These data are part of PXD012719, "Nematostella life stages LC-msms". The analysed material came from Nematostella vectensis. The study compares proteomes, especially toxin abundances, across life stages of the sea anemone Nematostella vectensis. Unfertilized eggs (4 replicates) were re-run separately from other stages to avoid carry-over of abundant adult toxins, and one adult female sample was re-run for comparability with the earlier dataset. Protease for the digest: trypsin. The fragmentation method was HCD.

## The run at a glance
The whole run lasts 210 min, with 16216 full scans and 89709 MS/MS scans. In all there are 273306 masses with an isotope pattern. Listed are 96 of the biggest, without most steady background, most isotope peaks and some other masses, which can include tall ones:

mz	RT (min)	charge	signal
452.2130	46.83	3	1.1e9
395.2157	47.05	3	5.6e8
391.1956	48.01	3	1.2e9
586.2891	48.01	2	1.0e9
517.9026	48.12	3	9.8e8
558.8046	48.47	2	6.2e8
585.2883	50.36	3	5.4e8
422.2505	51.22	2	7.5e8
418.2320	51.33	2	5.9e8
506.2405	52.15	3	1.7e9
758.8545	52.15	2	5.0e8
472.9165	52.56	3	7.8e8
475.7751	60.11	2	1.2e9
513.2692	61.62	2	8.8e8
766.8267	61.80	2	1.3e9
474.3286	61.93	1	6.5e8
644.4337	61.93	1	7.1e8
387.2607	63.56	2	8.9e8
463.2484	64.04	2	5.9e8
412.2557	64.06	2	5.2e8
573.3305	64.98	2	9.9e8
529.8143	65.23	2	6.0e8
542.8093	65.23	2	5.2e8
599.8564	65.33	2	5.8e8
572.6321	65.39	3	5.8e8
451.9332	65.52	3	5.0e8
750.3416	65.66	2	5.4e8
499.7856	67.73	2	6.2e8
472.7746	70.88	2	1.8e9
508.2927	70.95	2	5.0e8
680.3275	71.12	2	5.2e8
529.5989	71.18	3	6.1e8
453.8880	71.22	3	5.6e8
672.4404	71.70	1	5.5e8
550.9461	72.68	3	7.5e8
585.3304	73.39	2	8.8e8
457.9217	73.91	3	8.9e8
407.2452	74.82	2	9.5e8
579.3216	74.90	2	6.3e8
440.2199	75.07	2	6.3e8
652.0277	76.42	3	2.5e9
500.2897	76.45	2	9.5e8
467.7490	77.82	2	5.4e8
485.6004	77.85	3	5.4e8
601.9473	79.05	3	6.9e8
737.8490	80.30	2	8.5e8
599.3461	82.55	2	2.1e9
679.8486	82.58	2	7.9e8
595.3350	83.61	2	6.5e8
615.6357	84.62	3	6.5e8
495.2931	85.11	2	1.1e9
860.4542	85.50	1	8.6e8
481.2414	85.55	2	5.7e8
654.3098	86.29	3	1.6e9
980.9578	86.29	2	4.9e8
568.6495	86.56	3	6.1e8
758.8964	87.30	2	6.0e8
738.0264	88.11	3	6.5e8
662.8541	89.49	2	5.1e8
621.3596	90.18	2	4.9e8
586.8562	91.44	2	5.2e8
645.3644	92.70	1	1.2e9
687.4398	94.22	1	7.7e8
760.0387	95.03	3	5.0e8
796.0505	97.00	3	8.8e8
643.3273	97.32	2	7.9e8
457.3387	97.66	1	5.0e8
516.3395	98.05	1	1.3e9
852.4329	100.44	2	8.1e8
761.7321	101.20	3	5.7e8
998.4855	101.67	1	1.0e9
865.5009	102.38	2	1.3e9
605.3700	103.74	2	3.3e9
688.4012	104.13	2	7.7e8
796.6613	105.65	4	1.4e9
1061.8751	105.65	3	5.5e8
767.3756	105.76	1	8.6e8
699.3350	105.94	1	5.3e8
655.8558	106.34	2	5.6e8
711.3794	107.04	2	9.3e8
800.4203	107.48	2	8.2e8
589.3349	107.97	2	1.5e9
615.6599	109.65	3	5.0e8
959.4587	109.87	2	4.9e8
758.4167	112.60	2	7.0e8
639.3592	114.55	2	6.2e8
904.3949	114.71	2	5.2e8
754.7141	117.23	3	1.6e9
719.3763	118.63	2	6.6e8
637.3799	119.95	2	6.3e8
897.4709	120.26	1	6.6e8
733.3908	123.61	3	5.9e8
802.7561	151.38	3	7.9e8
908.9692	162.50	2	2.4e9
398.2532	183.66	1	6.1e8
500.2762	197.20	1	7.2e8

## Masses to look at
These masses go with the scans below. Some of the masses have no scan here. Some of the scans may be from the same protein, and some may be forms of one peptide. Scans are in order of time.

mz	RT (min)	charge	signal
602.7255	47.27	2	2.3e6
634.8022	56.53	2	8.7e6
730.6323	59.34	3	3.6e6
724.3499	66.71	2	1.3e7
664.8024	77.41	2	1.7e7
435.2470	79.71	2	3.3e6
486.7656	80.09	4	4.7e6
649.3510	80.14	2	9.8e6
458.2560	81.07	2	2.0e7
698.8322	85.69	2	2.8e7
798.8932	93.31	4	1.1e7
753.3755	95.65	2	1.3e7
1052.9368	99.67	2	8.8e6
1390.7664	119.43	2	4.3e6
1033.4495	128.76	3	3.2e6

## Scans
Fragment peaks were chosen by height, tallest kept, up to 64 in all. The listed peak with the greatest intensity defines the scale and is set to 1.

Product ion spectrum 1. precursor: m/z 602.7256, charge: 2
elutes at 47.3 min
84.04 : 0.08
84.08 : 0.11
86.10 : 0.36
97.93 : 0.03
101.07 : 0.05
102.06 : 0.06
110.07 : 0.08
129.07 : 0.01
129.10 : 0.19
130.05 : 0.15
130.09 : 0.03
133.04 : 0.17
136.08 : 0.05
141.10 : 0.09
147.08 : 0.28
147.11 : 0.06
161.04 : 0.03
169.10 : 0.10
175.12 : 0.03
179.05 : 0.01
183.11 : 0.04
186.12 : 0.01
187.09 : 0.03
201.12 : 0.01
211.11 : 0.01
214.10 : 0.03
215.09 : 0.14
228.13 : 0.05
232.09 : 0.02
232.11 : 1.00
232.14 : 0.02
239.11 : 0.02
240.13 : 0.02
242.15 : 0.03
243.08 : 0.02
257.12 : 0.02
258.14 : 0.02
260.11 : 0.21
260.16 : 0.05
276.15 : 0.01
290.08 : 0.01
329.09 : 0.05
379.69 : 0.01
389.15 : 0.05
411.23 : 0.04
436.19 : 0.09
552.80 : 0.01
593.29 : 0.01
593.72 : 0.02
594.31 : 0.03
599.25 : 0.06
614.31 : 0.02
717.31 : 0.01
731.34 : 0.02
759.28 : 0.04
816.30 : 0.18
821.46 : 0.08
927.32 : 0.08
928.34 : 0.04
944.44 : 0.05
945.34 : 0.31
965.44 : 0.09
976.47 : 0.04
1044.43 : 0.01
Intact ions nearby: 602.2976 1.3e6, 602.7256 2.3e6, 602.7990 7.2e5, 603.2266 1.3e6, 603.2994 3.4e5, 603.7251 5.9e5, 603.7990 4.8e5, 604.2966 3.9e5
Identified fragments: 147.11: y1 +K; 276.15: y2 +E; 436.19: y3 +C[Carbamidomethyl]; 599.25: y4 +Y; 759.28: y5 +C[Carbamidomethyl]; 816.30: y6 +G; 945.34: y7 +E; 260.11: b2 +C[Carbamidomethyl]V; 389.15: b3 +E; 129.10: y1-H2O; 130.09: y1-NH3; 258.14: y2-H2O; 133.04: a1; 232.11: a2; 593.72: precursor-H2O^2; 290.08: internal-C[Carbamidomethyl]E; 84.04: immonium E-H2O; 84.08: immonium K-NH3; 102.06: immonium E; 136.08: immonium Y
Sequence: C[Carbamidomethyl]VEGC[Carbamidomethyl]YC[Carbamidomethyl]EK
Estimated confidence: 0.99
Alternatives: none
Protein: Uncharacterized protein (NEMVEDRAFT_v1g203270, A7RWN6)

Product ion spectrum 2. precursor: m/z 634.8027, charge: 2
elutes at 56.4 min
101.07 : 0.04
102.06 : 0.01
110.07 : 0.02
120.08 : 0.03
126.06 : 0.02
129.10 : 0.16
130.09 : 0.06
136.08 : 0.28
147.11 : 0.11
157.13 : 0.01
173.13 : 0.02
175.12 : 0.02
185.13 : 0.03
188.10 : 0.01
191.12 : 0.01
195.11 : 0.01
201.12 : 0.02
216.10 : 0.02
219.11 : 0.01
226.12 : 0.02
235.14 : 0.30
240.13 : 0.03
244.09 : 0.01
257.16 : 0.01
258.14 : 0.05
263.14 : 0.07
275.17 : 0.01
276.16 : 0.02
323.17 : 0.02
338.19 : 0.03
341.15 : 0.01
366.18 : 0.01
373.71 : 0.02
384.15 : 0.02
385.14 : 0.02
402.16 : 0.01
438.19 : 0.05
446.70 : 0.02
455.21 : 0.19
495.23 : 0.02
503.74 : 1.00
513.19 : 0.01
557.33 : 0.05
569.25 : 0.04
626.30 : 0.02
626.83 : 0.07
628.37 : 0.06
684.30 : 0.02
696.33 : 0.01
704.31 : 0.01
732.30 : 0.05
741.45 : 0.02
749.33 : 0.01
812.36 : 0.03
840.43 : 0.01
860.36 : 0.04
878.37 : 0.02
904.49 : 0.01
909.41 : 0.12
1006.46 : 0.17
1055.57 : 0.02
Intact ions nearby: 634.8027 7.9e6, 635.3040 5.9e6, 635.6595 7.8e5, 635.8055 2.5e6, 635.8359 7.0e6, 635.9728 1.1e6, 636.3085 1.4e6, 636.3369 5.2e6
Identified fragments: 147.11: y1 +K; 275.17: y2 +Q; 684.30: y5 +DMY; 812.36: y6 +Q; 909.41: y7 +P; 455.21: y7^2; 1006.46: y8 +P; 503.74: y8^2; 263.14: b2 +YV; 129.10: y1-H2O; 130.09: y1-NH3; 257.16: y2-H2O; 258.14: y2-NH3; 446.70: y7-NH3^2; 495.23: y8-NH3^2; 235.14: a2; 195.11: internal-PP; 216.10: internal-QD-CO; 226.12: internal-PQ; 244.09: internal-QD; 323.17: internal-PPQ; 341.15: internal-PQD; 732.30: internal-PPQDMY; 101.07: immonium Q; 136.08: immonium Y
Sequence: YVPPQDMYQK
Estimated confidence: 0.99
Alternatives: none
Protein: Uncharacterized protein (NEMVEDRAFT_v1g203270, A7RWN6)

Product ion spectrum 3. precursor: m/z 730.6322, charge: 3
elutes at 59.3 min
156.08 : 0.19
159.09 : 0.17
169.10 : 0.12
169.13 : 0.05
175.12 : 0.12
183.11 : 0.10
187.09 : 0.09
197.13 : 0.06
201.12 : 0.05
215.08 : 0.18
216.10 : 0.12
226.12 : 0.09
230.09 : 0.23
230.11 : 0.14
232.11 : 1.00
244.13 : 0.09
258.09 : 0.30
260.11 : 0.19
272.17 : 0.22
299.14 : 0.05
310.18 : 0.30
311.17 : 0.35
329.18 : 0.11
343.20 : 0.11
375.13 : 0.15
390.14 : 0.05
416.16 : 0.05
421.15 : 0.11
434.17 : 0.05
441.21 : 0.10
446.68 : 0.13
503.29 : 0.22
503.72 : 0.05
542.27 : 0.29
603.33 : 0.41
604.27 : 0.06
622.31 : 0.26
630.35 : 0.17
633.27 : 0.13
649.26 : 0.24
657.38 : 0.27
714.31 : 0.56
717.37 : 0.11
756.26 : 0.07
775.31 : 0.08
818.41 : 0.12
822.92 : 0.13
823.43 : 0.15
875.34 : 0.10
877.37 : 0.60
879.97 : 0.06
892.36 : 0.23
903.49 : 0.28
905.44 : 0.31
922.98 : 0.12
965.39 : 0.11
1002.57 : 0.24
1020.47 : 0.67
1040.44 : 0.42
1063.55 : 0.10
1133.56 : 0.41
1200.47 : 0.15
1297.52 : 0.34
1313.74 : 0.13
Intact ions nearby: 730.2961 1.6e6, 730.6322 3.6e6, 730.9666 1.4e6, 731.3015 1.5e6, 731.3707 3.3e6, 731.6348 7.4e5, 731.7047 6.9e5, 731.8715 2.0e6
Identified fragments: 310.18: y2 +YK; 441.21: y3 +M; 542.27: y4 +T; 714.31: y6 +GD; 877.37: y7 +Y; 1040.44: y8 +Y; 1200.47: y9 +C[Carbamidomethyl]; 1297.52: y10 +P; 649.26: y10^2; 965.39: y15^2; 260.11: b2 +C[Carbamidomethyl]V; 375.13: b3 +D; 604.27: b5 +KT; 892.36: b7 +QC[Carbamidomethyl]; 446.68: b7^2; 875.34: b7-NH3; 232.11: a2; 390.14: internal-TQC[Carbamidomethyl]; 421.15: internal-PC[Carbamidomethyl]Y
Sequence: C[Carbamidomethyl]VDKTQC[Carbamidomethyl]PC[Carbamidomethyl]YYGDTMYK at M+1
Estimated confidence: 0.99
Alternatives: none
Protein: Uncharacterized protein (NEMVEDRAFT_v1g203270, A7RWN6)

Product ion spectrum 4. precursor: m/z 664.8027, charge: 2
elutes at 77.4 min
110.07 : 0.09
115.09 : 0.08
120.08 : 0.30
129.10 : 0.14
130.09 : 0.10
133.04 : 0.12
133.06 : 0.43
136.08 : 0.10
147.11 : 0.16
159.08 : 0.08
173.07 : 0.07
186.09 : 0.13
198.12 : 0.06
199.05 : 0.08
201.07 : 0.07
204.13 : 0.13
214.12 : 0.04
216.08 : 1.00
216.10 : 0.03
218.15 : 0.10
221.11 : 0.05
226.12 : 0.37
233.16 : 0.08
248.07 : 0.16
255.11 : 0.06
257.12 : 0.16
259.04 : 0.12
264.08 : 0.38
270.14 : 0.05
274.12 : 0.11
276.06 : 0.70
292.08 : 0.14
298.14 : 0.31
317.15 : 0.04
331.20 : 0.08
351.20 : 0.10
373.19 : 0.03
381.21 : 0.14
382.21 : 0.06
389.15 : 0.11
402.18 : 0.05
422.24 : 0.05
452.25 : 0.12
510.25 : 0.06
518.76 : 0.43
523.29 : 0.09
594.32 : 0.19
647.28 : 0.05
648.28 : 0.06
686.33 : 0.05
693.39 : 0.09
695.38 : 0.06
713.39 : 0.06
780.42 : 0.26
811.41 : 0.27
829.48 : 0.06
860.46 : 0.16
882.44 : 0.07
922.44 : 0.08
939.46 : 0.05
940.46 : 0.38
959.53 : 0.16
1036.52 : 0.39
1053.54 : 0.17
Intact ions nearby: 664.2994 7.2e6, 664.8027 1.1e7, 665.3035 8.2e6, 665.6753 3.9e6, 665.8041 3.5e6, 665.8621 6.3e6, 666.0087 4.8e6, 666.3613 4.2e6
Identified fragments: 147.11: y1 +K; 218.15: y2 +A; 381.21: y3 +Y; 452.25: y4 +A; 523.29: y5 +A; 594.32: y6 +A; 693.39: y7 +V; 780.42: y8 +S; 940.46: y9 +C[Carbamidomethyl]; 1053.54: y10 +L; 276.06: b2 +DC[Carbamidomethyl]; 389.15: b3 +L; 129.10: y1-H2O; 130.09: y1-NH3; 382.21: y8-NH3^2; 922.44: y9-H2O; 1036.52: y10-NH3; 518.76: y10-NH3^2; 248.07: a2; 214.12: internal-AAA; 133.04: immonium C(cam); 136.08: immonium Y
Sequence: DC[Carbamidomethyl]LC[Carbamidomethyl]SVAAAYAK
Estimated confidence: 0.99
Alternatives: none
Protein: Uncharacterized protein (NEMVEDRAFT_v1g203270, A7RWN6)

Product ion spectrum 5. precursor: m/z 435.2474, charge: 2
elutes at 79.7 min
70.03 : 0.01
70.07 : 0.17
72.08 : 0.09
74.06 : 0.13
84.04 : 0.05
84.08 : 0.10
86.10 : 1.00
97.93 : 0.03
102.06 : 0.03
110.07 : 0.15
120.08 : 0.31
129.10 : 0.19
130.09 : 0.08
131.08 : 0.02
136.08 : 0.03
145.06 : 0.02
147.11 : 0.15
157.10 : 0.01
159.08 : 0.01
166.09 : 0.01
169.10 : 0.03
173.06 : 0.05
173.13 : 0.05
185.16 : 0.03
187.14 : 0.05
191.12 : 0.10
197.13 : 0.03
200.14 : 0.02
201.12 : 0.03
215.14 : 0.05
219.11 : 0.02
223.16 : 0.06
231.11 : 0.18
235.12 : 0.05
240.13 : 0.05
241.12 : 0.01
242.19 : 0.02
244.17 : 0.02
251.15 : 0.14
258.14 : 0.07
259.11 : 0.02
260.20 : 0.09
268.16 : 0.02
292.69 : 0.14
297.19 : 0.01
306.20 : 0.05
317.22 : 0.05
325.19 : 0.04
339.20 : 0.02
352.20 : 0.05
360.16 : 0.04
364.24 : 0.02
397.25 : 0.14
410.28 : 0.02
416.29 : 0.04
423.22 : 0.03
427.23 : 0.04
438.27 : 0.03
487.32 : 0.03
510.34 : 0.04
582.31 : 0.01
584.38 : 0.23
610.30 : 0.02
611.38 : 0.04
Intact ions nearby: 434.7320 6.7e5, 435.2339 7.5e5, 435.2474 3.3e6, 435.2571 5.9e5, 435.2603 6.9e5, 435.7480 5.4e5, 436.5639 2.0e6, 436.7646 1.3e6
Identified fragments: 147.11: y1 +K; 260.20: y2 +I; 397.25: y3 +H; 510.34: y4 +I; 611.38: y5 +T; 306.20: y5^2; 259.11: b2 +[Gln->pyro-Glu]-QF; 360.16: b3 +T; 610.30: b5 +IH; 129.10: y1-H2O; 130.09: y1-NH3; 242.19: y2-H2O; 297.19: y5-H2O^2; 84.04: a1; 231.11: a2; 582.31: a5; 187.14: internal-TI-CO; 197.13: internal-TI-H2O; 215.14: internal-TI; 223.16: internal-IH-CO; 251.15: internal-IH; 352.20: internal-TIH; 364.24: internal-IHI; 74.06: immonium T; 84.08: immonium K-NH3; 86.10: immonium L/I; 110.07: immonium H; 120.08: immonium F
Sequence: [Gln->pyro-Glu]-QFTIHIK
Estimated confidence: 0.99
Alternatives: none
Protein: Uncharacterized protein (NEMVEDRAFT_v1g203270, A7RWN6)

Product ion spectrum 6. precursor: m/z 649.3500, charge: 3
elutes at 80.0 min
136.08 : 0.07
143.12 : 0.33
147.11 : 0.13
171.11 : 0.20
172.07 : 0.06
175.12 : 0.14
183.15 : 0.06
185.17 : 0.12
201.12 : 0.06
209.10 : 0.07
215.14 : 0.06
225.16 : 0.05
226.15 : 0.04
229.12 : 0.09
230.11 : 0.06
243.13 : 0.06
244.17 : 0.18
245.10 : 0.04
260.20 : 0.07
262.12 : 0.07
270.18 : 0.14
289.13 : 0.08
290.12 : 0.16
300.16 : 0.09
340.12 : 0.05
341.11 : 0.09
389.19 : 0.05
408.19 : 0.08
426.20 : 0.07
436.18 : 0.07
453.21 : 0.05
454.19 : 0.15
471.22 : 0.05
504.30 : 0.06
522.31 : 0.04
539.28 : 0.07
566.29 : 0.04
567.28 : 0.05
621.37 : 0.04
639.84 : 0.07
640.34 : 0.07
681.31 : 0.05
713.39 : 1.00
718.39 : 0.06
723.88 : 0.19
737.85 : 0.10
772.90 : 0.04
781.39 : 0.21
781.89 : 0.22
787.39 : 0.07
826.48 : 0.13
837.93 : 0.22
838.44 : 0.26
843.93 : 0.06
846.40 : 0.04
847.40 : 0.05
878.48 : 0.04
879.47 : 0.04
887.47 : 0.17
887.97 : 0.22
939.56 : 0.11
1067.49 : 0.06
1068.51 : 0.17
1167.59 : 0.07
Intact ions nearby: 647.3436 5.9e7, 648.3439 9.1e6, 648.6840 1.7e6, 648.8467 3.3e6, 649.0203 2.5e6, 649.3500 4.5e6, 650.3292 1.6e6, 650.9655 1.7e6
Identified fragments: 147.11: y1 +K; 244.17: y2 +P; 718.39: y6; 723.88: y12^2; 781.39: y13^2 +D; 837.93: y14^2 +I; 887.47: y15^2 +V; 171.11: b2 +GI; 270.18: b3 +V; 226.15: y2-H2O; 143.12: a2; 781.89: y13^2+i; 838.44: y14^2+i; 887.97: y15^2+i
Sequence: GIVIDGWRDTISVC[Carbamidomethyl]KPK at M+2
Estimated confidence: 0.90
Alternatives: none
Protein: Uncharacterized protein (NEMVEDRAFT_v1g203270, A7RWN6)

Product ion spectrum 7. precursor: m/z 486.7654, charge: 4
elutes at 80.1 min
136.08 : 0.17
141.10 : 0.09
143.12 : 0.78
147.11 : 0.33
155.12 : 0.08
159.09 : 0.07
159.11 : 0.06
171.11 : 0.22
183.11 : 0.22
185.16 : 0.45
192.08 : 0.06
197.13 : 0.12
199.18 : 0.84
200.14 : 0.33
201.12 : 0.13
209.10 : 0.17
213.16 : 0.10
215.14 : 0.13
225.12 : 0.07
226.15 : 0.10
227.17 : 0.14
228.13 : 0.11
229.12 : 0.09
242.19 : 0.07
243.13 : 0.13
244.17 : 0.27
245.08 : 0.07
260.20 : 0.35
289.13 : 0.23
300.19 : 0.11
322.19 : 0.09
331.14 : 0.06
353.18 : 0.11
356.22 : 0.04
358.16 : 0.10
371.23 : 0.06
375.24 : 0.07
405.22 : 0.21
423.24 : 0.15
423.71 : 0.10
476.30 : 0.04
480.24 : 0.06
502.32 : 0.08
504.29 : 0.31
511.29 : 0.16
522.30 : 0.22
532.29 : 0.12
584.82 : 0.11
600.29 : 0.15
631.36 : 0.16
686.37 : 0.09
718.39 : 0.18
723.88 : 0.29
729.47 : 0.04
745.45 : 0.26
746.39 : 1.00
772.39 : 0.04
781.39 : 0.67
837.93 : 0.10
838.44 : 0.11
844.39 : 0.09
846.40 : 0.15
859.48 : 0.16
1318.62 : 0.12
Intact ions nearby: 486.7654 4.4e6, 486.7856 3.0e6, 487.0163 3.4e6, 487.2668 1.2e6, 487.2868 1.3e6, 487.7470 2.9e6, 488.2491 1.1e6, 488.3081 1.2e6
Identified fragments: 147.11: y1 +K; 244.17: y2 +P; 532.29: y4 +C[Carbamidomethyl]K; 631.36: y5 +V; 718.39: y6 +S; 723.88: y12^2; 781.39: y13^2 +D; 837.93: y14^2 +I; 171.11: b2 +GI; 226.15: y2-H2O; 686.37: y11-H2O^2; 772.39: y13-H2O^2; 143.12: a2; 242.19: a3; 300.19: internal-ISV; 159.09: immonium W; 838.44: y14^2+i
Sequence: GIVIDGWRDTISVC[Carbamidomethyl]KPK
Estimated confidence: 0.99
Alternatives: none
Protein: Uncharacterized protein (NEMVEDRAFT_v1g203270, A7RWN6)

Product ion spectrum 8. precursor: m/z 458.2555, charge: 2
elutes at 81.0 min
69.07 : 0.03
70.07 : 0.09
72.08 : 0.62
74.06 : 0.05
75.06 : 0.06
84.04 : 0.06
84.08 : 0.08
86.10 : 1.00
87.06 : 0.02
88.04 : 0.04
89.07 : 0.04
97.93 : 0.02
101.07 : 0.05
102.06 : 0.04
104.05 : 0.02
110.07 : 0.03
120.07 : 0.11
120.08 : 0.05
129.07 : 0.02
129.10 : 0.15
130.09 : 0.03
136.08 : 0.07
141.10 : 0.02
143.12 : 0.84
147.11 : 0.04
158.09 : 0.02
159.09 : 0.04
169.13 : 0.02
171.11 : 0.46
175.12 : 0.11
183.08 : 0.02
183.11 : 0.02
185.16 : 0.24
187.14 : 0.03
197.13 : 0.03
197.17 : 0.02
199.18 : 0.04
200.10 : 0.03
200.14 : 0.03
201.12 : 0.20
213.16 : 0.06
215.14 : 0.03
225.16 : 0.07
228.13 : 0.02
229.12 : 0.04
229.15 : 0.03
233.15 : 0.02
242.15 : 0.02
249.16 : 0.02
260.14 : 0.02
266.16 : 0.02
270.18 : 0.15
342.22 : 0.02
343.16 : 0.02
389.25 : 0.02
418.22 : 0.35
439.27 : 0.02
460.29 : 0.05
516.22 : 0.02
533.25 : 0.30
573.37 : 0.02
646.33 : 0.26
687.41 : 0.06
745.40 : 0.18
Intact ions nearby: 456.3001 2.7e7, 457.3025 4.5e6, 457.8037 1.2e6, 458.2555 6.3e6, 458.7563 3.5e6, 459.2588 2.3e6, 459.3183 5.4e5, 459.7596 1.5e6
Identified fragments: 175.12: y1 +R; 418.22: y3 +GW; 533.25: y4 +D; 646.33: y5 +I; 745.40: y6 +V; 171.11: b2 +GI; 270.18: b3 +V; 158.09: y1-NH3; 516.22: y4-NH3; 143.12: a2; 185.16: internal-IV-CO; 201.12: internal-ID-CO; 213.16: internal-IV; 229.12: internal-ID; 72.08: immonium V; 86.10: immonium L/I; 88.04: immonium D; 159.09: immonium W
Sequence: GIVIDGWR
Estimated confidence: 0.99
Alternatives: none
Protein: Uncharacterized protein (NEMVEDRAFT_v1g203270, A7RWN6)

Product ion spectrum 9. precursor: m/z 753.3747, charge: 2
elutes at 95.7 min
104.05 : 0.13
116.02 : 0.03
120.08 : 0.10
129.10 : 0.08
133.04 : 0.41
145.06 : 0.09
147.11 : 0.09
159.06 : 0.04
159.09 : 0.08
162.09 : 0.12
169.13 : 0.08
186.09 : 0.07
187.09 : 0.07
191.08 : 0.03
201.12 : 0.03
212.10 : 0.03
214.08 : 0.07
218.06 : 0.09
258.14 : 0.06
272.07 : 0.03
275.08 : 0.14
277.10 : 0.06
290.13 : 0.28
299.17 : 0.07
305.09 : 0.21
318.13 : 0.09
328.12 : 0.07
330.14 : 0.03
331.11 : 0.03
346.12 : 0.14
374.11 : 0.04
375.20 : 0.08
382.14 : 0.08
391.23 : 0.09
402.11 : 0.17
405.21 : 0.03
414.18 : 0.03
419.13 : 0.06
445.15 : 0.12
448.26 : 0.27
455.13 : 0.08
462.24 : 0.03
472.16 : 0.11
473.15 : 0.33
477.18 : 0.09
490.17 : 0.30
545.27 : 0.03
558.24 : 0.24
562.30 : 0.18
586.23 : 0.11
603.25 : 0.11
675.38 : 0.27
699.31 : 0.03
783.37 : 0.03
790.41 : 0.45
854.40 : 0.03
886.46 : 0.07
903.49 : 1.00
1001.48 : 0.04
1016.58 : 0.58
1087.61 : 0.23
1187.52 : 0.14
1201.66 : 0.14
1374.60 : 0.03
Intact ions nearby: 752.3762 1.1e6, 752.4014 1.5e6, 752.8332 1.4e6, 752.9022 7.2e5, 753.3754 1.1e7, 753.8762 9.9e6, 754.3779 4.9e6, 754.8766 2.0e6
Identified fragments: 147.11: y1 +K; 391.23: y3 +PF; 448.26: y4 +G; 562.30: y5 +N; 675.38: y6 +L; 790.41: y7 +D; 903.49: y8 +I; 1016.58: y9 +I; 1087.61: y10 +A; 1201.66: y11 +N; 145.06: b2 +SG; 305.09: b3 +C[Carbamidomethyl]; 419.13: b4 +N; 490.17: b5 +A; 603.25: b6 +I; 129.10: y1-H2O; 545.27: y5-NH3; 886.46: y8-NH3; 402.11: b4-NH3; 472.16: b5-H2O; 473.15: b5-NH3; 586.23: b6-NH3; 699.31: b7-NH3; 277.10: a3; 186.09: internal-NA; 218.06: internal-GC[Carbamidomethyl]; 275.08: internal-C[Carbamidomethyl]N; 299.17: internal-NAI; 346.12: internal-C[Carbamidomethyl]NA; 120.08: immonium F; 133.04: immonium C(cam)
Sequence: SGC[Carbamidomethyl]NAIIDLNGPFK
Estimated confidence: 0.99
Alternatives: none
Protein: Uncharacterized protein (NEMVEDRAFT_v1g203270, A7RWN6)

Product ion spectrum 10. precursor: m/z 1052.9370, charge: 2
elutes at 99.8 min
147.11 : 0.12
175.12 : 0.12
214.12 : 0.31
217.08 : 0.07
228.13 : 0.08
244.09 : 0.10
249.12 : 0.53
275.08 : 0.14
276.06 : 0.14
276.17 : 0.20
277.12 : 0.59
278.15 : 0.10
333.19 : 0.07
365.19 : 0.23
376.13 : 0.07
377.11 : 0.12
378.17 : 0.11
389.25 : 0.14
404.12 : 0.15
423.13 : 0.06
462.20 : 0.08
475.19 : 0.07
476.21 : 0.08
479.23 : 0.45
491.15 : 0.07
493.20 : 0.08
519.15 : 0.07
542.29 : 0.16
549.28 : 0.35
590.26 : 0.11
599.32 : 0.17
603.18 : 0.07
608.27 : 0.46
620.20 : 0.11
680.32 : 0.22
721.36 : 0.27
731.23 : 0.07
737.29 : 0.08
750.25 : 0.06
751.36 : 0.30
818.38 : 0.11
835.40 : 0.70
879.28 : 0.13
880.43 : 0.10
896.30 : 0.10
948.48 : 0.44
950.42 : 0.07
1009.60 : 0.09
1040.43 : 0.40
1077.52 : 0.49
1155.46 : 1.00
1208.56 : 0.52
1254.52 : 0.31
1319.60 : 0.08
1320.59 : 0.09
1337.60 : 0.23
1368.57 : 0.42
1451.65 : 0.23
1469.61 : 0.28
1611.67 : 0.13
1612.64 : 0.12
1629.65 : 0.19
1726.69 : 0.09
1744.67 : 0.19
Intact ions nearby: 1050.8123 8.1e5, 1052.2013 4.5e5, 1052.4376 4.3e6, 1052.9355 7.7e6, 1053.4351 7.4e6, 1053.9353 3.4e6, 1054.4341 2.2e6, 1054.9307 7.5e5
Identified fragments: 175.12: y1 +R; 276.17: y2 +T; 389.25: y3 +L; 549.28: y4 +C[Carbamidomethyl]; 680.32: y5 +M; 751.36: y6 +A; 1040.43: y8 +C[Carbamidomethyl]E; 1155.46: y9 +D; 1254.52: y10 +V; 1368.57: y11 +N; 1469.61: y12 +T; 1629.65: y13 +C[Carbamidomethyl]; 1744.67: y14 +D; 214.12: b3 +GGV; 476.21: b5 +FD; 737.29: b7 +C[Carbamidomethyl]T; 376.13: internal-C[Carbamidomethyl]TN; 377.11: internal-DC[Carbamidomethyl]T; 423.13: internal-FDC[Carbamidomethyl]; 491.15: internal-DC[Carbamidomethyl]TN
Sequence: GGVFDC[Carbamidomethyl]TNVDC[Carbamidomethyl]EAMC[Carbamidomethyl]LTR
Estimated confidence: 0.99
Alternatives: none
Protein: Uncharacterized protein (NEMVEDRAFT_v1g203270, A7RWN6)

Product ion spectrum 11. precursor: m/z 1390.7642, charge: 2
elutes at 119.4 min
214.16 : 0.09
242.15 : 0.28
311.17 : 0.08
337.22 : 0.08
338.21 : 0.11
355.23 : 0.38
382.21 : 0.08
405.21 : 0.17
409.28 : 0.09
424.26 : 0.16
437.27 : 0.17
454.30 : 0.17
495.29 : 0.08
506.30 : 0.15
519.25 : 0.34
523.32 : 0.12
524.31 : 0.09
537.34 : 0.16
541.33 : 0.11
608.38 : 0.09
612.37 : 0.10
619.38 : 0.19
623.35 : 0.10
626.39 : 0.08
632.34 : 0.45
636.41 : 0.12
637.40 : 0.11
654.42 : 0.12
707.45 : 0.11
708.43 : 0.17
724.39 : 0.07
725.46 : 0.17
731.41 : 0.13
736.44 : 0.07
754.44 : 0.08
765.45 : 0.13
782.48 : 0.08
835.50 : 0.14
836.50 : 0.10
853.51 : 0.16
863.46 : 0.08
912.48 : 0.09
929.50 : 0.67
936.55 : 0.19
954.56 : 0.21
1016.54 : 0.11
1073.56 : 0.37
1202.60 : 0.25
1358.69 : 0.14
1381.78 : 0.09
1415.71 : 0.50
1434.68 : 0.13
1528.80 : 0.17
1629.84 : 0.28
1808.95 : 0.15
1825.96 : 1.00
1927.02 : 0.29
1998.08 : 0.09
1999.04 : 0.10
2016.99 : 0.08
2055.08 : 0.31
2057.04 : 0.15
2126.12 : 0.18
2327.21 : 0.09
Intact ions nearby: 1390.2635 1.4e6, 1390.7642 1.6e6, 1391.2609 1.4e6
Identified fragments: 405.21: y4; 519.25: y5 +N; 632.34: y6 +L; 731.41: y7 +V; 929.50: y9 +PT; 1016.54: y10 +S; 1073.56: y11 +G; 1202.60: y12 +E; 1358.69: y14 +GV; 1415.71: y15 +G; 1528.80: y16 +L; 1629.84: y17 +T; 1825.96: y19 +PV; 1927.02: y20 +T; 2055.08: y22 +GA; 2126.12: y23 +A; 242.15: b2 +QL; 355.23: b3 +I; 454.30: b4 +V; 541.33: b5 +S; 654.42: b6 +L; 725.46: b7 +A; 782.48: b8 +G; 853.51: b9 +A; 954.56: b10 +T; 912.48: y9-NH3; 1808.95: y19-NH3; 337.22: b3-H2O; 338.21: b3-NH3; 437.27: b4-NH3; 523.32: b5-H2O; 524.31: b5-NH3; 636.41: b6-H2O; 707.45: b7-H2O; 708.43: b7-NH3; 765.45: b8-NH3; 835.50: b9-H2O; 936.55: b10-H2O; 214.16: a2
Sequence: QLIVSLAGATPVTLGGVEGSPTVLNSNGK at M+1
Estimated confidence: 0.99
Alternatives: none
Protein: Uncharacterized protein (NEMVEDRAFT_v1g203270, A7RWN6)

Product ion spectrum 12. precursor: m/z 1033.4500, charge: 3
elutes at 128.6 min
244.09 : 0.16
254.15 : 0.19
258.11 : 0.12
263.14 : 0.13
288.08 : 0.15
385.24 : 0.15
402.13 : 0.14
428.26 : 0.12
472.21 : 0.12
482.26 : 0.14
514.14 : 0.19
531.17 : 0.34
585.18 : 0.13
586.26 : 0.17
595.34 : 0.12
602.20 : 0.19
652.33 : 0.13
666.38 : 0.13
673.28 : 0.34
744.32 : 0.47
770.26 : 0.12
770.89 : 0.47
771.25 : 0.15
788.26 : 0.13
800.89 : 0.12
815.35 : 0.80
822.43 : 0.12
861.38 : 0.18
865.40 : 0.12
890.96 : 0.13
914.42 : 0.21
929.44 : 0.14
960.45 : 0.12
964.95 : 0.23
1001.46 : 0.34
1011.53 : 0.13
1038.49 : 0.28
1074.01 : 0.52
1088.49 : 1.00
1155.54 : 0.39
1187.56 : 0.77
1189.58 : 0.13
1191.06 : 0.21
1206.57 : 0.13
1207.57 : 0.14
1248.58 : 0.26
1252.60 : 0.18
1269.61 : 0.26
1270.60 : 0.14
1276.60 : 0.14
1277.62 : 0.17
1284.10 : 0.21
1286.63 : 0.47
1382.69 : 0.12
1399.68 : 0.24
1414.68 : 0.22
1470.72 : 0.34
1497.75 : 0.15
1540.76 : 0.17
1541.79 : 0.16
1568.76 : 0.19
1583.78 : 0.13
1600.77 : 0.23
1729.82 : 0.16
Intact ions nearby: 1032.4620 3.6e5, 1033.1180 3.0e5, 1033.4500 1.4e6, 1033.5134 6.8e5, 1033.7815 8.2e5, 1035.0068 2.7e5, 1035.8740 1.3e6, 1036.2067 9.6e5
Identified fragments: 472.21: y3 +C[Carbamidomethyl]HR; 586.26: y4 +N; 673.28: y5 +S; 744.32: y6 +A; 815.35: y7 +A; 914.42: y8 +V; 1001.46: y9 +S; 1088.49: y10 +S; 1187.56: y11 +V; 1286.63: y12 +V; 1414.68: y13 +Q; 1600.77: y14 +W; 800.89: y14^2; 1729.82: y15 +E; 865.40: y15^2; 929.44: y16^2 +Q; 964.95: y17^2 +A; 1038.49: y18^2 +F; 1074.01: y19^2 +A; 1155.54: y20^2 +Y; 1191.06: y21^2 +A; 1248.58: y22^2 +D; 1284.10: y23^2 +A; 288.08: b3 +DGD; 402.13: b4 +N; 531.17: b5 +E; 602.20: b6 +A; 1269.61: y12-NH3; 514.14: b5-NH3; 585.18: b6-NH3; 770.26: b8-H2O; 771.25: b8-NH3; 244.09: internal-NE; 258.11: internal-QE
Sequence: DGDNEADAYAFAQEWQVVSSVAASNC[Carbamidomethyl]HR at M+1
Estimated confidence: 0.99
Alternatives: none
Protein: Uncharacterized protein (NEMVEDRAFT_v1g203270, A7RWN6)

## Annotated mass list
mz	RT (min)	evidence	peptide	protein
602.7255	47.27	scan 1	C[Carbamidomethyl]VEGC[Carbamidomethyl]YC[Carbamidomethyl]EK	Uncharacterized protein (A7RWN6)
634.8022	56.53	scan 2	YVPPQDMYQK	Uncharacterized protein (A7RWN6)
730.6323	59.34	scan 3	C[Carbamidomethyl]VDKTQC[Carbamidomethyl]PC[Carbamidomethyl]YYGDTMYK at M+1	Uncharacterized protein (A7RWN6)
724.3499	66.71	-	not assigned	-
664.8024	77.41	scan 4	DC[Carbamidomethyl]LC[Carbamidomethyl]SVAAAYAK	Uncharacterized protein (A7RWN6)
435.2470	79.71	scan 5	[Gln->pyro-Glu]-QFTIHIK	Uncharacterized protein (A7RWN6)
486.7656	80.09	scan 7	GIVIDGWRDTISVC[Carbamidomethyl]KPK	Uncharacterized protein (A7RWN6)
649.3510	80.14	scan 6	GIVIDGWRDTISVC[Carbamidomethyl]KPK at M+2	Uncharacterized protein (A7RWN6)
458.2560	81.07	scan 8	GIVIDGWR	Uncharacterized protein (A7RWN6)
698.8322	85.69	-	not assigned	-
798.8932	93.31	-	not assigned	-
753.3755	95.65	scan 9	SGC[Carbamidomethyl]NAIIDLNGPFK	Uncharacterized protein (A7RWN6)
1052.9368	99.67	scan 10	GGVFDC[Carbamidomethyl]TNVDC[Carbamidomethyl]EAMC[Carbamidomethyl]LTR	Uncharacterized protein (A7RWN6)
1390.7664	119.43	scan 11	QLIVSLAGATPVTLGGVEGSPTVLNSNGK at M+1	Uncharacterized protein (A7RWN6)
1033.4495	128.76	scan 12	DGDNEADAYAFAQEWQVVSSVAASNC[Carbamidomethyl]HR at M+1	Uncharacterized protein (A7RWN6)

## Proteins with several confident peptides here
- Scans 1, 2, 3, 4, 5, 6, 7, 8, 9, 10, 11 and 12: 11 peptides of Uncharacterized protein (NEMVEDRAFT_v1g203270, A7RWN6). These scans cover residues 892-898, 906-934, 998-1025, 1047-1060, 1065-1074, 1084-1095, 1101-1117, 1159-1167, 1178-1194 and 1210-1227 of its 1633 residues.